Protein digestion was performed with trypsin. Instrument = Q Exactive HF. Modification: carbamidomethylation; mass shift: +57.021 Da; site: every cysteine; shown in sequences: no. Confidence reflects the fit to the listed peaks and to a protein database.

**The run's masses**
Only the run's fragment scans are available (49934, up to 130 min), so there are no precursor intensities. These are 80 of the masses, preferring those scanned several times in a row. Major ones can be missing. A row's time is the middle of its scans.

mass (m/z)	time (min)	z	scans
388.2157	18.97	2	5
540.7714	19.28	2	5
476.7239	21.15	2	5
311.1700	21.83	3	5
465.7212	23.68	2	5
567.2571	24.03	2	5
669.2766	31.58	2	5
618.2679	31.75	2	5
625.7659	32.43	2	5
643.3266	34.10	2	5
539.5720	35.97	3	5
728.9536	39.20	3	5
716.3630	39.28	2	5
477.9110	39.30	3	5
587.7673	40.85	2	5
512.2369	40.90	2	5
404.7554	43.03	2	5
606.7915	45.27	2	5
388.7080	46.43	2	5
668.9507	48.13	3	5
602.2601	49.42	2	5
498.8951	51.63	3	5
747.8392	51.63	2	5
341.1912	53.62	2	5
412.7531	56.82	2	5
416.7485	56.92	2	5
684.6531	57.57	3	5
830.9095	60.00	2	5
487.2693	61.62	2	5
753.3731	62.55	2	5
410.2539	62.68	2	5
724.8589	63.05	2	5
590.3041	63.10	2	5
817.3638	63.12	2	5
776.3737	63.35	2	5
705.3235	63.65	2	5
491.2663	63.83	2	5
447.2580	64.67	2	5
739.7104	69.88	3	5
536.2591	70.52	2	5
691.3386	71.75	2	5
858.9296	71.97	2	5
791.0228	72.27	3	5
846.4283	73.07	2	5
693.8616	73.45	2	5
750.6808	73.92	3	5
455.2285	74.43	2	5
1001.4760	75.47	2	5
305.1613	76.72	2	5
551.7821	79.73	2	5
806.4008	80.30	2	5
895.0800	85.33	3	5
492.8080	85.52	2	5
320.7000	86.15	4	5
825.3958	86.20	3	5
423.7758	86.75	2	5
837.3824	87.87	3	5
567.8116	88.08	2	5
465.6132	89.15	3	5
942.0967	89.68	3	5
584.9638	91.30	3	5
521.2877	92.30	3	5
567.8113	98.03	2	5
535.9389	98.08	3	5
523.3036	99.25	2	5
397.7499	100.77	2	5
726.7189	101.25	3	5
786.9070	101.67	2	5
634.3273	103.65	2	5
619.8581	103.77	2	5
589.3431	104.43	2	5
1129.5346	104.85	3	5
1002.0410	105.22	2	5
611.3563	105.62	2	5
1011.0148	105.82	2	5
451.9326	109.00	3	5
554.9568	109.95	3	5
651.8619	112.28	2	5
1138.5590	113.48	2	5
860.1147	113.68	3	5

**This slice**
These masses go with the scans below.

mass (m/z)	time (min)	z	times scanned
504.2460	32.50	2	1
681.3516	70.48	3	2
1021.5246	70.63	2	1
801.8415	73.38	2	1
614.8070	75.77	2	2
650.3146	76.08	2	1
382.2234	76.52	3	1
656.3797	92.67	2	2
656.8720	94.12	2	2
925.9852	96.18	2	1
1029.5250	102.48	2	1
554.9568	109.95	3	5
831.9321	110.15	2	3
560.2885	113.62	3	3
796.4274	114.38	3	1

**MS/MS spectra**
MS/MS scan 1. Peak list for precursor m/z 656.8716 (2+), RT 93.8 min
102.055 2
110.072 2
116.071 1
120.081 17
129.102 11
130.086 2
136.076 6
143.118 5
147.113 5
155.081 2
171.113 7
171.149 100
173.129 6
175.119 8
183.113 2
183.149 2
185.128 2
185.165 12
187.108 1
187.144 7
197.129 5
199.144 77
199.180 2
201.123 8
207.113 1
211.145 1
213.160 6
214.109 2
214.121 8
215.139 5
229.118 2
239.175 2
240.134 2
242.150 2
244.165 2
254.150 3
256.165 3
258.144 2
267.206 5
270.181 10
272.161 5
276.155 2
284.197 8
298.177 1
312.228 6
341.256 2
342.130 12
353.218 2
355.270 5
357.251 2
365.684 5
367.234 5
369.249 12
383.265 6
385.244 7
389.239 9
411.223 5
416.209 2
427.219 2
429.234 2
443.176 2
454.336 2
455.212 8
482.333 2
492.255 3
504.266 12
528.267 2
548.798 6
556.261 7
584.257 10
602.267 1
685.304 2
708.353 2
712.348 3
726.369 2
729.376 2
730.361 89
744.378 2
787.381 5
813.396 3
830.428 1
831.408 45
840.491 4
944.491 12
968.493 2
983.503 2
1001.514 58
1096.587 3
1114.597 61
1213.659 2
Putative peptide: VVLGLTPQ[Deamidated]DLEK, probability 0.98
Annotation: {"147.113": "y1 +K", "276.155": "y2 +E", "389.239": "y3 +L", "504.266": "y4 +D", "730.361": "y6 +PQ[Deamidated]", "365.684": "y6^2+", "831.408": "y7 +T", "416.209": "y7^2+", "944.491": "y8 +L", "1001.514": "y9 +G", "1114.597": "y10 +L", "1213.659": "y11 +V", "199.144": "b2 +VV", "312.228": "b3 +L", "369.249": "b4 +G", "482.333": "b5 +L", "129.102": "y1-H2O", "130.086": "y1-NH3", "258.144": "y2-H2O", "712.348": "y6-H2O", "813.396": "y7-H2O", "983.503": "y9-H2O", "492.255": "y9-H2O^2+", "1096.587": "y10-H2O", "548.798": "y10-H2O^2+", "171.149": "a2", "341.256": "a4", "454.336": "a5", "143.118": "internal-LG-CO", "171.113": "internal-LG", "185.165": "internal-VL-CO", "187.144": "internal-LT-CO", "197.129": "internal-LT-H2O", "201.123": "internal-DL-CO", "213.160": "internal-VL", "215.139": "internal-LT", "229.118": "internal-DL", "254.150": "internal-GLT-H2O", "270.181": "internal-VLG", "272.161": "internal-GLT", "284.197": "internal-LGL", "342.130": "internal-PQ[Deamidated]D", "383.265": "internal-VLGL", "385.244": "internal-LGLT", "443.176": "internal-TPQ[Deamidated]D", "455.212": "internal-PQ[Deamidated]DL", "584.257": "internal-PQ[Deamidated]DLE", "102.055": "imm(E)"}

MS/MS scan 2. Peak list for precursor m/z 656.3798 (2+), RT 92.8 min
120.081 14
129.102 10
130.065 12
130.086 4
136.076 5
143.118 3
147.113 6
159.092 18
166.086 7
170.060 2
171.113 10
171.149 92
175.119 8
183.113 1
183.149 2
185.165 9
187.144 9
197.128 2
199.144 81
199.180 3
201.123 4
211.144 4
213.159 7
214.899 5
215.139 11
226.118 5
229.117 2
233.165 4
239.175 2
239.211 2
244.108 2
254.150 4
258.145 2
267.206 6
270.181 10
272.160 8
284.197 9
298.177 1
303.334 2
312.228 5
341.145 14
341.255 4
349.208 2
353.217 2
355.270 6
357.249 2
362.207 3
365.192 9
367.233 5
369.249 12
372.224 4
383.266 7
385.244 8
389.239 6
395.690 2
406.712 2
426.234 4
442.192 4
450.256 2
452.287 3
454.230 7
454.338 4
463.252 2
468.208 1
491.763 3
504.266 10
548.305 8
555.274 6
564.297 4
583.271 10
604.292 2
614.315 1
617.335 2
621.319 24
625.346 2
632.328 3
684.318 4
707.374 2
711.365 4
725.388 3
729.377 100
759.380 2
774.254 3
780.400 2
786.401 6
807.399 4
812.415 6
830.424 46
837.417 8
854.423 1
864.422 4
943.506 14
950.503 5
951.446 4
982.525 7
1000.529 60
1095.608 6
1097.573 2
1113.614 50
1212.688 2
Relative to scan 1, the neutral mass is about 0.98 Da lighter. The peaks in common include scan 1's b2, b3, b4, y1, y3 and y4. Moved by the same mass, divided by the ion's charge: that scan's y6 to 729.377, y6^2+ to 365.192, y7 to 830.424, y8 to 943.506, y9 to 1000.529.
Putative peptide: VVLGLTPQDLEK, probability 0.99
Annotation: {"147.113": "y1 +K", "389.239": "y3 +LE", "504.266": "y4 +D", "632.328": "y5 +Q", "729.377": "y6 +P", "365.192": "y6^2+", "830.424": "y7 +T", "943.506": "y8 +L", "1000.529": "y9 +G", "1113.614": "y10 +L", "1212.688": "y11 +V", "199.144": "b2 +VV", "312.228": "b3 +L", "369.249": "b4 +G", "129.102": "y1-H2O", "130.086": "y1-NH3", "258.145": "y2-H2O", "614.315": "y5-H2O", "711.365": "y6-H2O", "812.415": "y7-H2O", "406.712": "y7-H2O^2+", "463.252": "y8-H2O^2+", "982.525": "y9-H2O", "491.763": "y9-H2O^2+", "1095.608": "y10-H2O", "548.305": "y10-H2O^2+", "171.149": "a2", "341.255": "a4", "143.118": "internal-LG-CO", "171.113": "internal-LG", "185.165": "internal-VL-CO", "187.144": "internal-LT-CO", "197.128": "internal-LT-H2O", "201.123": "internal-DL-CO", "213.159": "internal-VL", "215.139": "internal-LT", "226.118": "internal-PQ", "229.117": "internal-DL", "254.150": "internal-GLT-H2O", "270.181": "internal-VLG", "272.160": "internal-GLT", "284.197": "internal-LGL", "341.145": "internal-PQD", "383.266": "internal-VLGL", "385.244": "internal-LGLT", "442.192": "internal-TPQD", "454.230": "internal-PQDL", "583.271": "internal-PQDLE"}

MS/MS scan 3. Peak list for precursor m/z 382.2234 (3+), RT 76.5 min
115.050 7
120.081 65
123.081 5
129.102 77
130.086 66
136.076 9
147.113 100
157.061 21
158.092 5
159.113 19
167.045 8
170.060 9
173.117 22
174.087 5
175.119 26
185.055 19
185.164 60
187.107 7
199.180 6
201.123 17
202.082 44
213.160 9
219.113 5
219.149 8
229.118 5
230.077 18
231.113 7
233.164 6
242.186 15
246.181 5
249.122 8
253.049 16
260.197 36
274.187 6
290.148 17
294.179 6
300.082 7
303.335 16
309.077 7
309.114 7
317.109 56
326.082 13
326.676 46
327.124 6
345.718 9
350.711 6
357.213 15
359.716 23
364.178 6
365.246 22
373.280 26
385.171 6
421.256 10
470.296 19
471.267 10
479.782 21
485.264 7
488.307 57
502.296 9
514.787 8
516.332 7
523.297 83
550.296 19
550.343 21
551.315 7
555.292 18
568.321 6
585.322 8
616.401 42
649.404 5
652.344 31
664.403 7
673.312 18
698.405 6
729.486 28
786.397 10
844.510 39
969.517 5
Putative peptide: VSNDLKDLLK, probability 0.99
Annotation: {"147.113": "y1 +K", "260.197": "y2 +L", "373.280": "y3 +L", "488.307": "y4 +D", "616.401": "y5 +K", "729.486": "y6 +L", "365.246": "y6^2+", "844.510": "y7 +D", "479.782": "y8^2+ +N", "523.297": "y9^2+ +S", "187.107": "b2 +VS", "129.102": "y1-H2O", "130.086": "y1-NH3", "242.186": "y2-H2O", "470.296": "y4-H2O", "471.267": "y8-NH3^2+", "514.787": "y9-NH3^2+", "159.113": "a2", "317.109": "internal-SND", "357.213": "internal-DLK"}

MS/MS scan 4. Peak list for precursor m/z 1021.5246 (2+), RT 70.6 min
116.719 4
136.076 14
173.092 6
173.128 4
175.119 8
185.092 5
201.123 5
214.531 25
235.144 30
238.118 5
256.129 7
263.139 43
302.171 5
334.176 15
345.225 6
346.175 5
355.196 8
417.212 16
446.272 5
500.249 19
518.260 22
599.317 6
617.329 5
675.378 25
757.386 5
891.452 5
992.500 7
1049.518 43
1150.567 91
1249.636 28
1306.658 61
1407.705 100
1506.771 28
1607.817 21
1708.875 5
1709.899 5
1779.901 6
Putative peptide: YVATTVTGVTGTTN[Deamidated]QTTGLR, probability 0.98
Annotation: {"175.119": "y1 +R", "345.225": "y3 +GL", "446.272": "y4 +T", "675.378": "y6 +QT", "891.452": "y8 +TN[Deamidated]", "992.500": "y9 +T", "1049.518": "y10 +G", "1150.567": "y11 +T", "1249.636": "y12 +V", "1306.658": "y13 +G", "1407.705": "y14 +T", "1506.771": "y15 +V", "1607.817": "y16 +T", "1708.875": "y17 +T", "1779.901": "y18 +A", "263.139": "b2 +YV", "334.176": "b3 +A", "417.212": "b4-H2O", "518.260": "b5-H2O", "617.329": "b6-H2O", "235.144": "a2", "173.092": "internal-AT", "173.128": "internal-TV-CO", "201.123": "internal-TV", "302.171": "internal-TTV", "136.076": "imm(Y)"}

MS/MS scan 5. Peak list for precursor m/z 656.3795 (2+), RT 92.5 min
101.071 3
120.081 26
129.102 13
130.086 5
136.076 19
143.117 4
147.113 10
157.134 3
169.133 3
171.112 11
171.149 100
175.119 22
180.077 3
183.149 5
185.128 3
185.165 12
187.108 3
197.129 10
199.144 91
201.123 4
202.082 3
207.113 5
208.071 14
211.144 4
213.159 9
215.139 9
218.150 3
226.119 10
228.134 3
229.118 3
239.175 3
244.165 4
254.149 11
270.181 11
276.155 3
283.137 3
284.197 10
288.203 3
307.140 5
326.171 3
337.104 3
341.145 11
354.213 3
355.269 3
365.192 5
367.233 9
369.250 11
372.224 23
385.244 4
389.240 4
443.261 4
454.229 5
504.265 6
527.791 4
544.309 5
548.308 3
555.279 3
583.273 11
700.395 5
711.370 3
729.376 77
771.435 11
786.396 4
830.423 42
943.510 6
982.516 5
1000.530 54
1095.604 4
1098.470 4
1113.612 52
The same precursor as scan 2 and at about the same time. Recurring here: that scan's y3, y4, y6, y6^2+, y7, y8, y9 and y10.
Putative peptide: VVLGLTPQDLEK, probability 0.99
Annotation: {"147.113": "y1 +K", "276.155": "y2 +E", "389.240": "y3 +L", "504.265": "y4 +D", "729.376": "y6 +PQ", "365.192": "y6^2+", "830.423": "y7 +T", "943.510": "y8 +L", "1000.530": "y9 +G", "1113.612": "y10 +L", "199.144": "b2 +VV", "369.250": "b4 +LG", "129.102": "y1-H2O", "130.086": "y1-NH3", "711.370": "y6-H2O", "982.516": "y9-H2O", "1095.604": "y10-H2O", "548.308": "y10-H2O^2+", "171.149": "a2", "143.117": "internal-LG-CO", "171.112": "internal-LG", "185.165": "internal-VL-CO", "197.129": "internal-LT-H2O", "201.123": "internal-DL-CO", "213.159": "internal-VL", "215.139": "internal-LT", "226.119": "internal-PQ", "229.118": "internal-DL", "270.181": "internal-VLG", "284.197": "internal-LGL", "341.145": "internal-PQD", "385.244": "internal-LGLT", "454.229": "internal-PQDL", "583.273": "internal-PQDLE", "101.071": "imm(Q)"}

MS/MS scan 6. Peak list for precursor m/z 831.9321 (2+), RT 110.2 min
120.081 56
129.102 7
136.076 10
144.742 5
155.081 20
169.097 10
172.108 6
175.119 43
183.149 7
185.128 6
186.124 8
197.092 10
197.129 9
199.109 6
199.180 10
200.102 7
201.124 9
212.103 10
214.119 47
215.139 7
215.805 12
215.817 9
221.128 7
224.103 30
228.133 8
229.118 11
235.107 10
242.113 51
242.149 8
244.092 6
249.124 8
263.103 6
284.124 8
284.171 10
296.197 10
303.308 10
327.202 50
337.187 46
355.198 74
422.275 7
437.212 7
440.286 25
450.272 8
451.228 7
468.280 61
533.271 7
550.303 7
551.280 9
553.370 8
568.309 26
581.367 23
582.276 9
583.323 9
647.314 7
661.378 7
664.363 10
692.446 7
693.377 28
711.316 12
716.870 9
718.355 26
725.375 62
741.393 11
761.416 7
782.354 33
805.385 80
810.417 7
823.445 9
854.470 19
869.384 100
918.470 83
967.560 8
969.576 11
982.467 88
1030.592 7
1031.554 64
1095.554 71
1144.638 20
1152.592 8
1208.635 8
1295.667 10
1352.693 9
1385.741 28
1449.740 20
Putative peptide: VNPGSIILSAEM[Oxidation]M[Oxidation]LR, probability 0.50; or VNPGSLILSAEM[Oxidation]M[Oxidation]LR, probability 0.50
I/L variants: identical fragment masses.
Annotation (best match): {"175.119": "y1 +R", "582.276": "y4 +M[Oxidation]M[Oxidation]L", "711.316": "y5 +E", "782.354": "y6 +A", "869.384": "y7 +S", "982.467": "y8 +L", "1095.554": "y9 +I", "1208.635": "y10 +I", "1295.667": "y11 +S", "1352.693": "y12 +G", "1449.740": "y13 +P", "725.375": "y13^2+", "214.119": "b2 +VN", "568.309": "b6", "647.314": "y5-CH4SO", "718.355": "y6-CH4SO", "805.385": "y7-CH4SO", "918.470": "y8-CH4SO", "1031.554": "y9-CH4SO", "1144.638": "y10-CH4SO", "1385.741": "y13-CH4SO", "693.377": "y13-CH4SO^2+", "197.092": "b2-NH3", "437.212": "b5-H2O", "550.303": "b6-H2O", "551.280": "b6-NH3", "664.363": "b7-NH3", "186.124": "a2", "224.103": "internal-PGS-H2O", "242.113": "internal-PGS", "355.198": "internal-PGSI", "468.280": "internal-PGSII", "581.367": "internal-PGSIIL"}

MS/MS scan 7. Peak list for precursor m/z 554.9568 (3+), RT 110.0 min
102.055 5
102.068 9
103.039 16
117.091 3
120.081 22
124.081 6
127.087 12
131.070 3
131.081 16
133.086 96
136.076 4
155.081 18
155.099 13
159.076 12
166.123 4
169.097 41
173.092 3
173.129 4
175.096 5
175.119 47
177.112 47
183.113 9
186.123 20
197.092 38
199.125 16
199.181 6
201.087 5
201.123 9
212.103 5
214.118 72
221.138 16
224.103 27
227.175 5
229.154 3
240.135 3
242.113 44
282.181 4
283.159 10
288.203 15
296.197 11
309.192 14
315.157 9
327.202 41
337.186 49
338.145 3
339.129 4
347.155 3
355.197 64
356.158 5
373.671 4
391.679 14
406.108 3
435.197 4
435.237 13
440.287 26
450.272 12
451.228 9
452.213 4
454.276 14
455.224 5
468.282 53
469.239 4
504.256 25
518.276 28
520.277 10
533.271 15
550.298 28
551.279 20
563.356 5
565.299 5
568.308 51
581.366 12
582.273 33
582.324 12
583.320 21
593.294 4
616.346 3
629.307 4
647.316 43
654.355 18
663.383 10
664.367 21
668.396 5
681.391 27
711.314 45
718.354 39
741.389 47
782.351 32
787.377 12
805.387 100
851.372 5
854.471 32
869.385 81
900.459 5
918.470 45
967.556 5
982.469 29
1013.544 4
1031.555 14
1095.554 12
Putative peptide: VNPGSIILSAEM[Oxidation]M[Oxidation]LR, probability 0.50; or VNPGSLILSAEM[Oxidation]M[Oxidation]LR, probability 0.50
I/L variants: identical fragment masses.
Annotation (best match): {"175.119": "y1 +R", "288.203": "y2 +L", "435.237": "y3 +M[Oxidation]", "582.273": "y4 +M[Oxidation]", "711.314": "y5 +E", "356.158": "y5^2+", "782.351": "y6 +A", "391.679": "y6^2+", "869.385": "y7 +S", "435.197": "y7^2+", "982.469": "y8 +L", "1095.554": "y9 +I", "214.118": "b2 +VN", "455.224": "b5 +PGS", "568.308": "b6 +I", "681.391": "b7 +I", "518.276": "y4-CH4SO", "647.316": "y5-CH4SO", "347.155": "y5-H2O^2+", "718.354": "y6-CH4SO", "805.387": "y7-CH4SO", "851.372": "y7-H2O", "918.470": "y8-CH4SO", "1031.555": "y9-CH4SO", "197.092": "b2-NH3", "550.298": "b6-H2O", "551.279": "b6-NH3", "663.383": "b7-H2O", "664.367": "b7-NH3", "186.123": "a2", "224.103": "internal-PGS-H2O", "242.113": "internal-PGS", "355.197": "internal-PGSI", "468.282": "internal-PGSII", "581.366": "internal-PGSIIL", "102.055": "imm(E)"}

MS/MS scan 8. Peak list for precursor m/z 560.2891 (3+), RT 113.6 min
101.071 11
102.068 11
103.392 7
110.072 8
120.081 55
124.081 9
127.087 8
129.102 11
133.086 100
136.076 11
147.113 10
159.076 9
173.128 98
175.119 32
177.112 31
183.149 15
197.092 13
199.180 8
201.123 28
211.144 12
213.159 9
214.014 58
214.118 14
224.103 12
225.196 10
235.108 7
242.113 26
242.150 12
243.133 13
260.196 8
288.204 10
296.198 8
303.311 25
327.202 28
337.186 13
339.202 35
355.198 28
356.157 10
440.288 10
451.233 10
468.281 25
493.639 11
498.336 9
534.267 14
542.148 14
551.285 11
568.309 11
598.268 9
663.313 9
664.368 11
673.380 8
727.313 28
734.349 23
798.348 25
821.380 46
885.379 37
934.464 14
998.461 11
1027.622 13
Putative peptide: VNPGSIILSAEM[Oxidation]M[Dioxidation]LR, probability 0.45; or VNPGSLILSAEM[Oxidation]M[Dioxidation]LR, probability 0.45
I/L variants: identical fragment masses.
Annotation (best match): {"175.119": "y1 +R", "288.204": "y2 +L", "451.233": "y3 +M[Dioxidation]", "598.268": "y4 +M[Oxidation]", "727.313": "y5 +E", "798.348": "y6 +A", "885.379": "y7 +S", "998.461": "y8 +L", "214.118": "b2 +VN", "568.309": "b6", "534.267": "y4-CH4SO", "663.313": "y5-CH4SO", "734.349": "y6-CH4SO", "821.380": "y7-CH4SO", "934.464": "y8-CH4SO", "197.092": "b2-NH3", "551.285": "b6-NH3", "664.368": "b7-NH3"}

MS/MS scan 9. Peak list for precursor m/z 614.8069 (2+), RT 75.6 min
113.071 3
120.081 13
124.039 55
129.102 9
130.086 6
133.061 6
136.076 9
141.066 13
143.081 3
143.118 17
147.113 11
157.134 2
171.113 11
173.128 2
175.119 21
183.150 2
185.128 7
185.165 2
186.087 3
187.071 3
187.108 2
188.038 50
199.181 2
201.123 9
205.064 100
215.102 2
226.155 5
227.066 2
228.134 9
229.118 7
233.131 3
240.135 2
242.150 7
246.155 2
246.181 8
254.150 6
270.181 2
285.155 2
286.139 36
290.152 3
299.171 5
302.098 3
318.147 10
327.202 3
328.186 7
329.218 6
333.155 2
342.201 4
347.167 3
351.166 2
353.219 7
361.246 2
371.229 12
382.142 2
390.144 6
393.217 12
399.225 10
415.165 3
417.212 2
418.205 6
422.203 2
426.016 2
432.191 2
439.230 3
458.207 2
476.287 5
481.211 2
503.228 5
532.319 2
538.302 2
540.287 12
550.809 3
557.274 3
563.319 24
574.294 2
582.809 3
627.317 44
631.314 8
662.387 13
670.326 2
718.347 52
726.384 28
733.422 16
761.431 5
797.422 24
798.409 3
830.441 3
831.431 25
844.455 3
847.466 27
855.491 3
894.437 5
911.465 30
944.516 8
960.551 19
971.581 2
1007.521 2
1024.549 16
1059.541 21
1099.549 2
Putative peptide: GM[Oxidation]INAVSFM[Oxidation]VK, probability 0.99
Annotation: {"147.113": "y1 +K", "246.181": "y2 +V", "393.217": "y3 +M[Oxidation]", "540.287": "y4 +F", "627.317": "y5 +S", "726.384": "y6 +V", "797.422": "y7 +A", "911.465": "y8 +N", "1024.549": "y9 +I", "205.064": "b2 +GM[Oxidation]", "318.147": "b3 +I", "432.191": "b4 +N", "503.228": "b5 +A", "129.102": "y1-H2O", "130.086": "y1-NH3", "329.218": "y3-CH4SO", "476.287": "y4-CH4SO", "563.319": "y5-CH4SO", "662.387": "y6-CH4SO", "733.422": "y7-CH4SO", "847.466": "y8-CH4SO", "894.437": "y8-NH3", "960.551": "y9-CH4SO", "1007.521": "y9-NH3", "141.066": "b2-CH4SO", "254.150": "b3-CH4SO", "415.165": "b4-NH3", "439.230": "b5-CH4SO", "538.302": "b6-CH4SO", "290.152": "a3", "582.809": "precursor-CH4SO^2+", "285.155": "internal-NAV", "299.171": "internal-INA", "382.142": "internal-SFM[Oxidation]", "481.211": "internal-VSFM[Oxidation]", "120.081": "imm(F)"}

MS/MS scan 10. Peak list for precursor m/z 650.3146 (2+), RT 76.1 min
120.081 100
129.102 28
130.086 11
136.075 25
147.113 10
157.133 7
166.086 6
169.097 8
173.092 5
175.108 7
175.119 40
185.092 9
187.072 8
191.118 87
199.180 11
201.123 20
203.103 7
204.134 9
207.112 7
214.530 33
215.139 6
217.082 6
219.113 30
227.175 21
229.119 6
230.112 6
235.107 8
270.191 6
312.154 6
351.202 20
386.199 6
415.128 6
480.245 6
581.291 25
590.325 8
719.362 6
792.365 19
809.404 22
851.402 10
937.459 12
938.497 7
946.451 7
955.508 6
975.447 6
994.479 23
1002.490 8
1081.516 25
Putative peptide: AFSGGADITEFGK, probability 0.99
Annotation: {"147.113": "y1 +K", "204.134": "y2 +G", "351.202": "y3 +F", "480.245": "y4 +E", "581.291": "y5 +T", "809.404": "y7 +DI", "937.459": "y9 +GA", "994.479": "y10 +G", "1081.516": "y11 +S", "219.113": "b2 +AF", "129.102": "y1-H2O", "130.086": "y1-NH3", "191.118": "a2", "187.072": "internal-AD", "201.123": "internal-DI-CO", "207.112": "internal-FS-CO", "215.139": "internal-IT", "229.119": "internal-DI", "235.107": "internal-FS", "120.081": "imm(F)"}

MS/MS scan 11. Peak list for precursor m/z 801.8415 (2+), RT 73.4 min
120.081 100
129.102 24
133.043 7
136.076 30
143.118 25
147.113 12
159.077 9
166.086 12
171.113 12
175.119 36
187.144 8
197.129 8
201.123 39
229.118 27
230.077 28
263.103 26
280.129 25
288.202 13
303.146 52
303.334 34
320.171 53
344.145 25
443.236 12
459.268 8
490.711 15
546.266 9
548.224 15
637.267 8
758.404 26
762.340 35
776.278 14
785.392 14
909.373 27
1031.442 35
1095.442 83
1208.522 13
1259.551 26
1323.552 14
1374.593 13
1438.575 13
Putative peptide: YRPETDM[Oxidation]ADLDNF, probability 0.99
Annotation: {"166.086": "y1 +F", "280.129": "y2 +N", "320.171": "b2 +YR", "546.266": "b4 +PE", "762.340": "b6 +TD", "909.373": "b7 +M[Oxidation]", "490.711": "b8^2+ +A", "1095.442": "b9 +D", "548.224": "b9^2+", "1208.522": "b10 +L", "1323.552": "b11 +D", "263.103": "y2-NH3", "303.146": "b2-NH3", "1031.442": "b9-CH4SO", "1259.551": "b11-CH4SO", "201.123": "internal-DL-CO", "229.118": "internal-DL", "230.077": "internal-DN", "344.145": "internal-DLD", "120.081": "imm(F)", "136.076": "imm(Y)"}

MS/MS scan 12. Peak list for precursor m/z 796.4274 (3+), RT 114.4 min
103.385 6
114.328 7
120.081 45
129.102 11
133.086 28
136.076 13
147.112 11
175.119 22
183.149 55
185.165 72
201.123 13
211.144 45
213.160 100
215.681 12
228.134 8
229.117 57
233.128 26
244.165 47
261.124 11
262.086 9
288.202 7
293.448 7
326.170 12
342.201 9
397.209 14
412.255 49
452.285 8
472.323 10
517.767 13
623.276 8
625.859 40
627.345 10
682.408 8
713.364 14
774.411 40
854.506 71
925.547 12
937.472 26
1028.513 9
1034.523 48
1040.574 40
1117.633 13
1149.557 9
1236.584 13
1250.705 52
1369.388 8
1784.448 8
Putative peptide: VILPLLQNM[Oxidation]LSDPYFSQPAPK, probability 0.99
Annotation: {"147.112": "y1 +K", "244.165": "y2 +P", "412.255": "y4 +PA", "627.345": "y6 +SQ", "774.411": "y7 +F", "937.472": "y8 +Y", "1034.523": "y9 +P", "517.767": "y9^2+", "1149.557": "y10 +D", "1236.584": "y11 +S", "213.160": "b2 +VI", "129.102": "y1-H2O", "185.165": "a2", "183.149": "internal-LP-CO", "201.123": "internal-LS", "211.144": "internal-LP", "261.124": "internal-M[Oxidation]L", "262.086": "internal-NM[Oxidation]", "452.285": "internal-PLLQ", "713.364": "internal-PLLQNM[Oxidation]", "120.081": "imm(F)", "136.076": "imm(Y)"}

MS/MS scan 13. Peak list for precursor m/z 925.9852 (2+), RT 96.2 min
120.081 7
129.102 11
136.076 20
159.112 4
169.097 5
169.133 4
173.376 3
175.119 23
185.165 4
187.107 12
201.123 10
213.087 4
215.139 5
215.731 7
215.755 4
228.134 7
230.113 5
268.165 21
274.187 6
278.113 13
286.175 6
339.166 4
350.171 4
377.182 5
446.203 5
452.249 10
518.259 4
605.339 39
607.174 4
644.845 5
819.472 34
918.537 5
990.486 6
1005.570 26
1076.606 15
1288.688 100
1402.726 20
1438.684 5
Putative peptide: VSVYNPDASVTLPAYVR, probability 0.99
Annotation: {"175.119": "y1 +R", "274.187": "y2 +V", "605.339": "y5 +PAY", "819.472": "y7 +TL", "918.537": "y8 +V", "1005.570": "y9 +S", "1076.606": "y10 +A", "1288.688": "y12 +PD", "644.845": "y12^2+", "1402.726": "y13 +N", "187.107": "b2 +VS", "286.175": "b3 +V", "169.097": "b2-H2O", "268.165": "b3-H2O", "159.112": "a2", "201.123": "internal-VT", "213.087": "internal-PD", "215.139": "internal-TL", "278.113": "internal-YN", "350.171": "internal-SVY", "377.182": "internal-VYN", "136.076": "imm(Y)"}

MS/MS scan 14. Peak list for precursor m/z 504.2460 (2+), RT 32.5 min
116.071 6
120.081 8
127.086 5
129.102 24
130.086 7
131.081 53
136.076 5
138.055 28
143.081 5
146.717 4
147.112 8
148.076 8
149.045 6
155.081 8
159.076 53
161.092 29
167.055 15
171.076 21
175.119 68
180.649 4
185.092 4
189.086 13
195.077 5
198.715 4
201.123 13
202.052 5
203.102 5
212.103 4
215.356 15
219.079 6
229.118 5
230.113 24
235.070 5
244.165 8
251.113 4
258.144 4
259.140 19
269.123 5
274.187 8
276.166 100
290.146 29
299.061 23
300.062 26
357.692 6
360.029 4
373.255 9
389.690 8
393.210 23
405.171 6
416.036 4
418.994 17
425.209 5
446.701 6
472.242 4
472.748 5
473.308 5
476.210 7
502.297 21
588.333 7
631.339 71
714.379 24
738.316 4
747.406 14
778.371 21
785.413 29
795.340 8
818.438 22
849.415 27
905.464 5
Putative peptide: SAAM[Oxidation]EEVVR, probability 0.99
Annotation: {"175.119": "y1 +R", "274.187": "y2 +V", "373.255": "y3 +V", "502.297": "y4 +E", "631.339": "y5 +E", "778.371": "y6 +M[Oxidation]", "389.690": "y6^2+", "849.415": "y7 +A", "425.209": "y7^2+", "159.076": "b2 +SA", "230.113": "b3 +A", "714.379": "y6-CH4SO", "357.692": "y6-CH4SO^2+", "785.413": "y7-CH4SO", "393.210": "y7-CH4SO^2+", "212.103": "b3-H2O", "131.081": "a2", "472.242": "precursor-CH4SO^2+", "472.748": "precursor-CH4SO^2+ isotope"}

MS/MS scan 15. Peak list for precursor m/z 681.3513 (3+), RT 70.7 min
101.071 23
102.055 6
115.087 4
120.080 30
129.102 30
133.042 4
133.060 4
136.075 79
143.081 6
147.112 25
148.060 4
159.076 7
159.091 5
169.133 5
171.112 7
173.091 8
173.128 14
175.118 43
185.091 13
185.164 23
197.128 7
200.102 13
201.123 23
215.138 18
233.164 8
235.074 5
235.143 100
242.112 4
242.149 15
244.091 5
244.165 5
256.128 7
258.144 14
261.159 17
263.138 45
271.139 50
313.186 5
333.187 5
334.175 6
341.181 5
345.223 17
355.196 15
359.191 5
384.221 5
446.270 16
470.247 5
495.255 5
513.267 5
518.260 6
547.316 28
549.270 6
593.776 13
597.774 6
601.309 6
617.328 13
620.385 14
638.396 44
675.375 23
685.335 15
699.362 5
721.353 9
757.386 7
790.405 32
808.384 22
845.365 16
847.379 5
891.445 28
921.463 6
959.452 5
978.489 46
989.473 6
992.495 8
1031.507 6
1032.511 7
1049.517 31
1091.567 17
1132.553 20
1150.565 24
Same neutral mass as scan 4, in a different charge state and at about the same time. The peaks in common include that scan's y1, y3, y4, y6, y8, y9, y10 and y11.
Putative peptide: YVATTVTGVTGTTN[Deamidated]QTTGLR, probability 0.98
Annotation: {"175.118": "y1 +R", "345.223": "y3 +GL", "446.270": "y4 +T", "547.316": "y5 +T", "675.375": "y6 +Q", "790.405": "y7 +N[Deamidated]", "891.445": "y8 +T", "992.495": "y9 +T", "1049.517": "y10 +G", "1150.565": "y11 +T", "263.138": "b2 +YV", "334.175": "b3 +A", "1031.507": "y10-H2O", "1132.553": "y11-H2O", "518.260": "b5-H2O", "617.328": "b6-H2O", "235.143": "a2", "159.076": "internal-TG", "171.112": "internal-VA", "173.091": "internal-AT", "173.128": "internal-TV-CO", "201.123": "internal-TV", "244.091": "internal-N[Deamidated]Q", "258.144": "internal-VTG", "359.191": "internal-TVTG", "101.071": "imm(Q)", "136.075": "imm(Y)", "1032.511": "y10-H2O isotope"}

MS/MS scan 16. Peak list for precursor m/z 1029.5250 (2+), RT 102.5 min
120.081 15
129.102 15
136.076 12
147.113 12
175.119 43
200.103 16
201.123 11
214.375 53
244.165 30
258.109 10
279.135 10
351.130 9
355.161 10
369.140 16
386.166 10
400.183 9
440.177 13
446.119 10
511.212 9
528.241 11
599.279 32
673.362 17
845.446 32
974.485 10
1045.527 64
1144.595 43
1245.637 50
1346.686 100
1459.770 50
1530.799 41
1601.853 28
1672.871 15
Putative peptide: AQGEAAAITTVAEATGQALER, probability 0.99
Annotation: {"175.119": "y1 +R", "673.362": "y6", "845.446": "y8 +AT", "974.485": "y9 +E", "1045.527": "y10 +A", "1144.595": "y11 +V", "1245.637": "y12 +T", "1346.686": "y13 +T", "1459.770": "y14 +I", "1530.799": "y15 +A", "1601.853": "y16 +A", "1672.871": "y17 +A", "200.103": "b2 +AQ", "386.166": "b4 +GE", "528.241": "b6 +AA", "599.279": "b7 +A", "369.140": "b4-NH3", "440.177": "b5-NH3", "511.212": "b6-NH3", "201.123": "internal-TV", "258.109": "internal-GEA"}

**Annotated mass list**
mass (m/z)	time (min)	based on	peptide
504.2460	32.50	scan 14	SAAM[Oxidation]EEVVR
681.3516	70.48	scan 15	YVATTVTGVTGTTN[Deamidated]QTTGLR
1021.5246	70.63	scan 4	YVATTVTGVTGTTN[Deamidated]QTTGLR
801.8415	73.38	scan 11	YRPETDM[Oxidation]ADLDNF
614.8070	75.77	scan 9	GM[Oxidation]INAVSFM[Oxidation]VK
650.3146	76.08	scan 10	AFSGGADITEFGK
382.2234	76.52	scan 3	VSNDLKDLLK
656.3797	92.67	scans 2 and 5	VVLGLTPQDLEK
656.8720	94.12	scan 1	VVLGLTPQ[Deamidated]DLEK
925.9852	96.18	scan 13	VSVYNPDASVTLPAYVR
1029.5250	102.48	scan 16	AQGEAAAITTVAEATGQALER
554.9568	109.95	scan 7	VNPGSIILSAEM[Oxidation]M[Oxidation]LR (I or L uncertain)
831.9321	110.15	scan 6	VNPGSIILSAEM[Oxidation]M[Oxidation]LR (I or L uncertain)
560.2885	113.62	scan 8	VNPGSIILSAEM[Oxidation]M[Dioxidation]LR (I or L uncertain)
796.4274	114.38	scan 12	VILPLLQNM[Oxidation]LSDPYFSQPAPK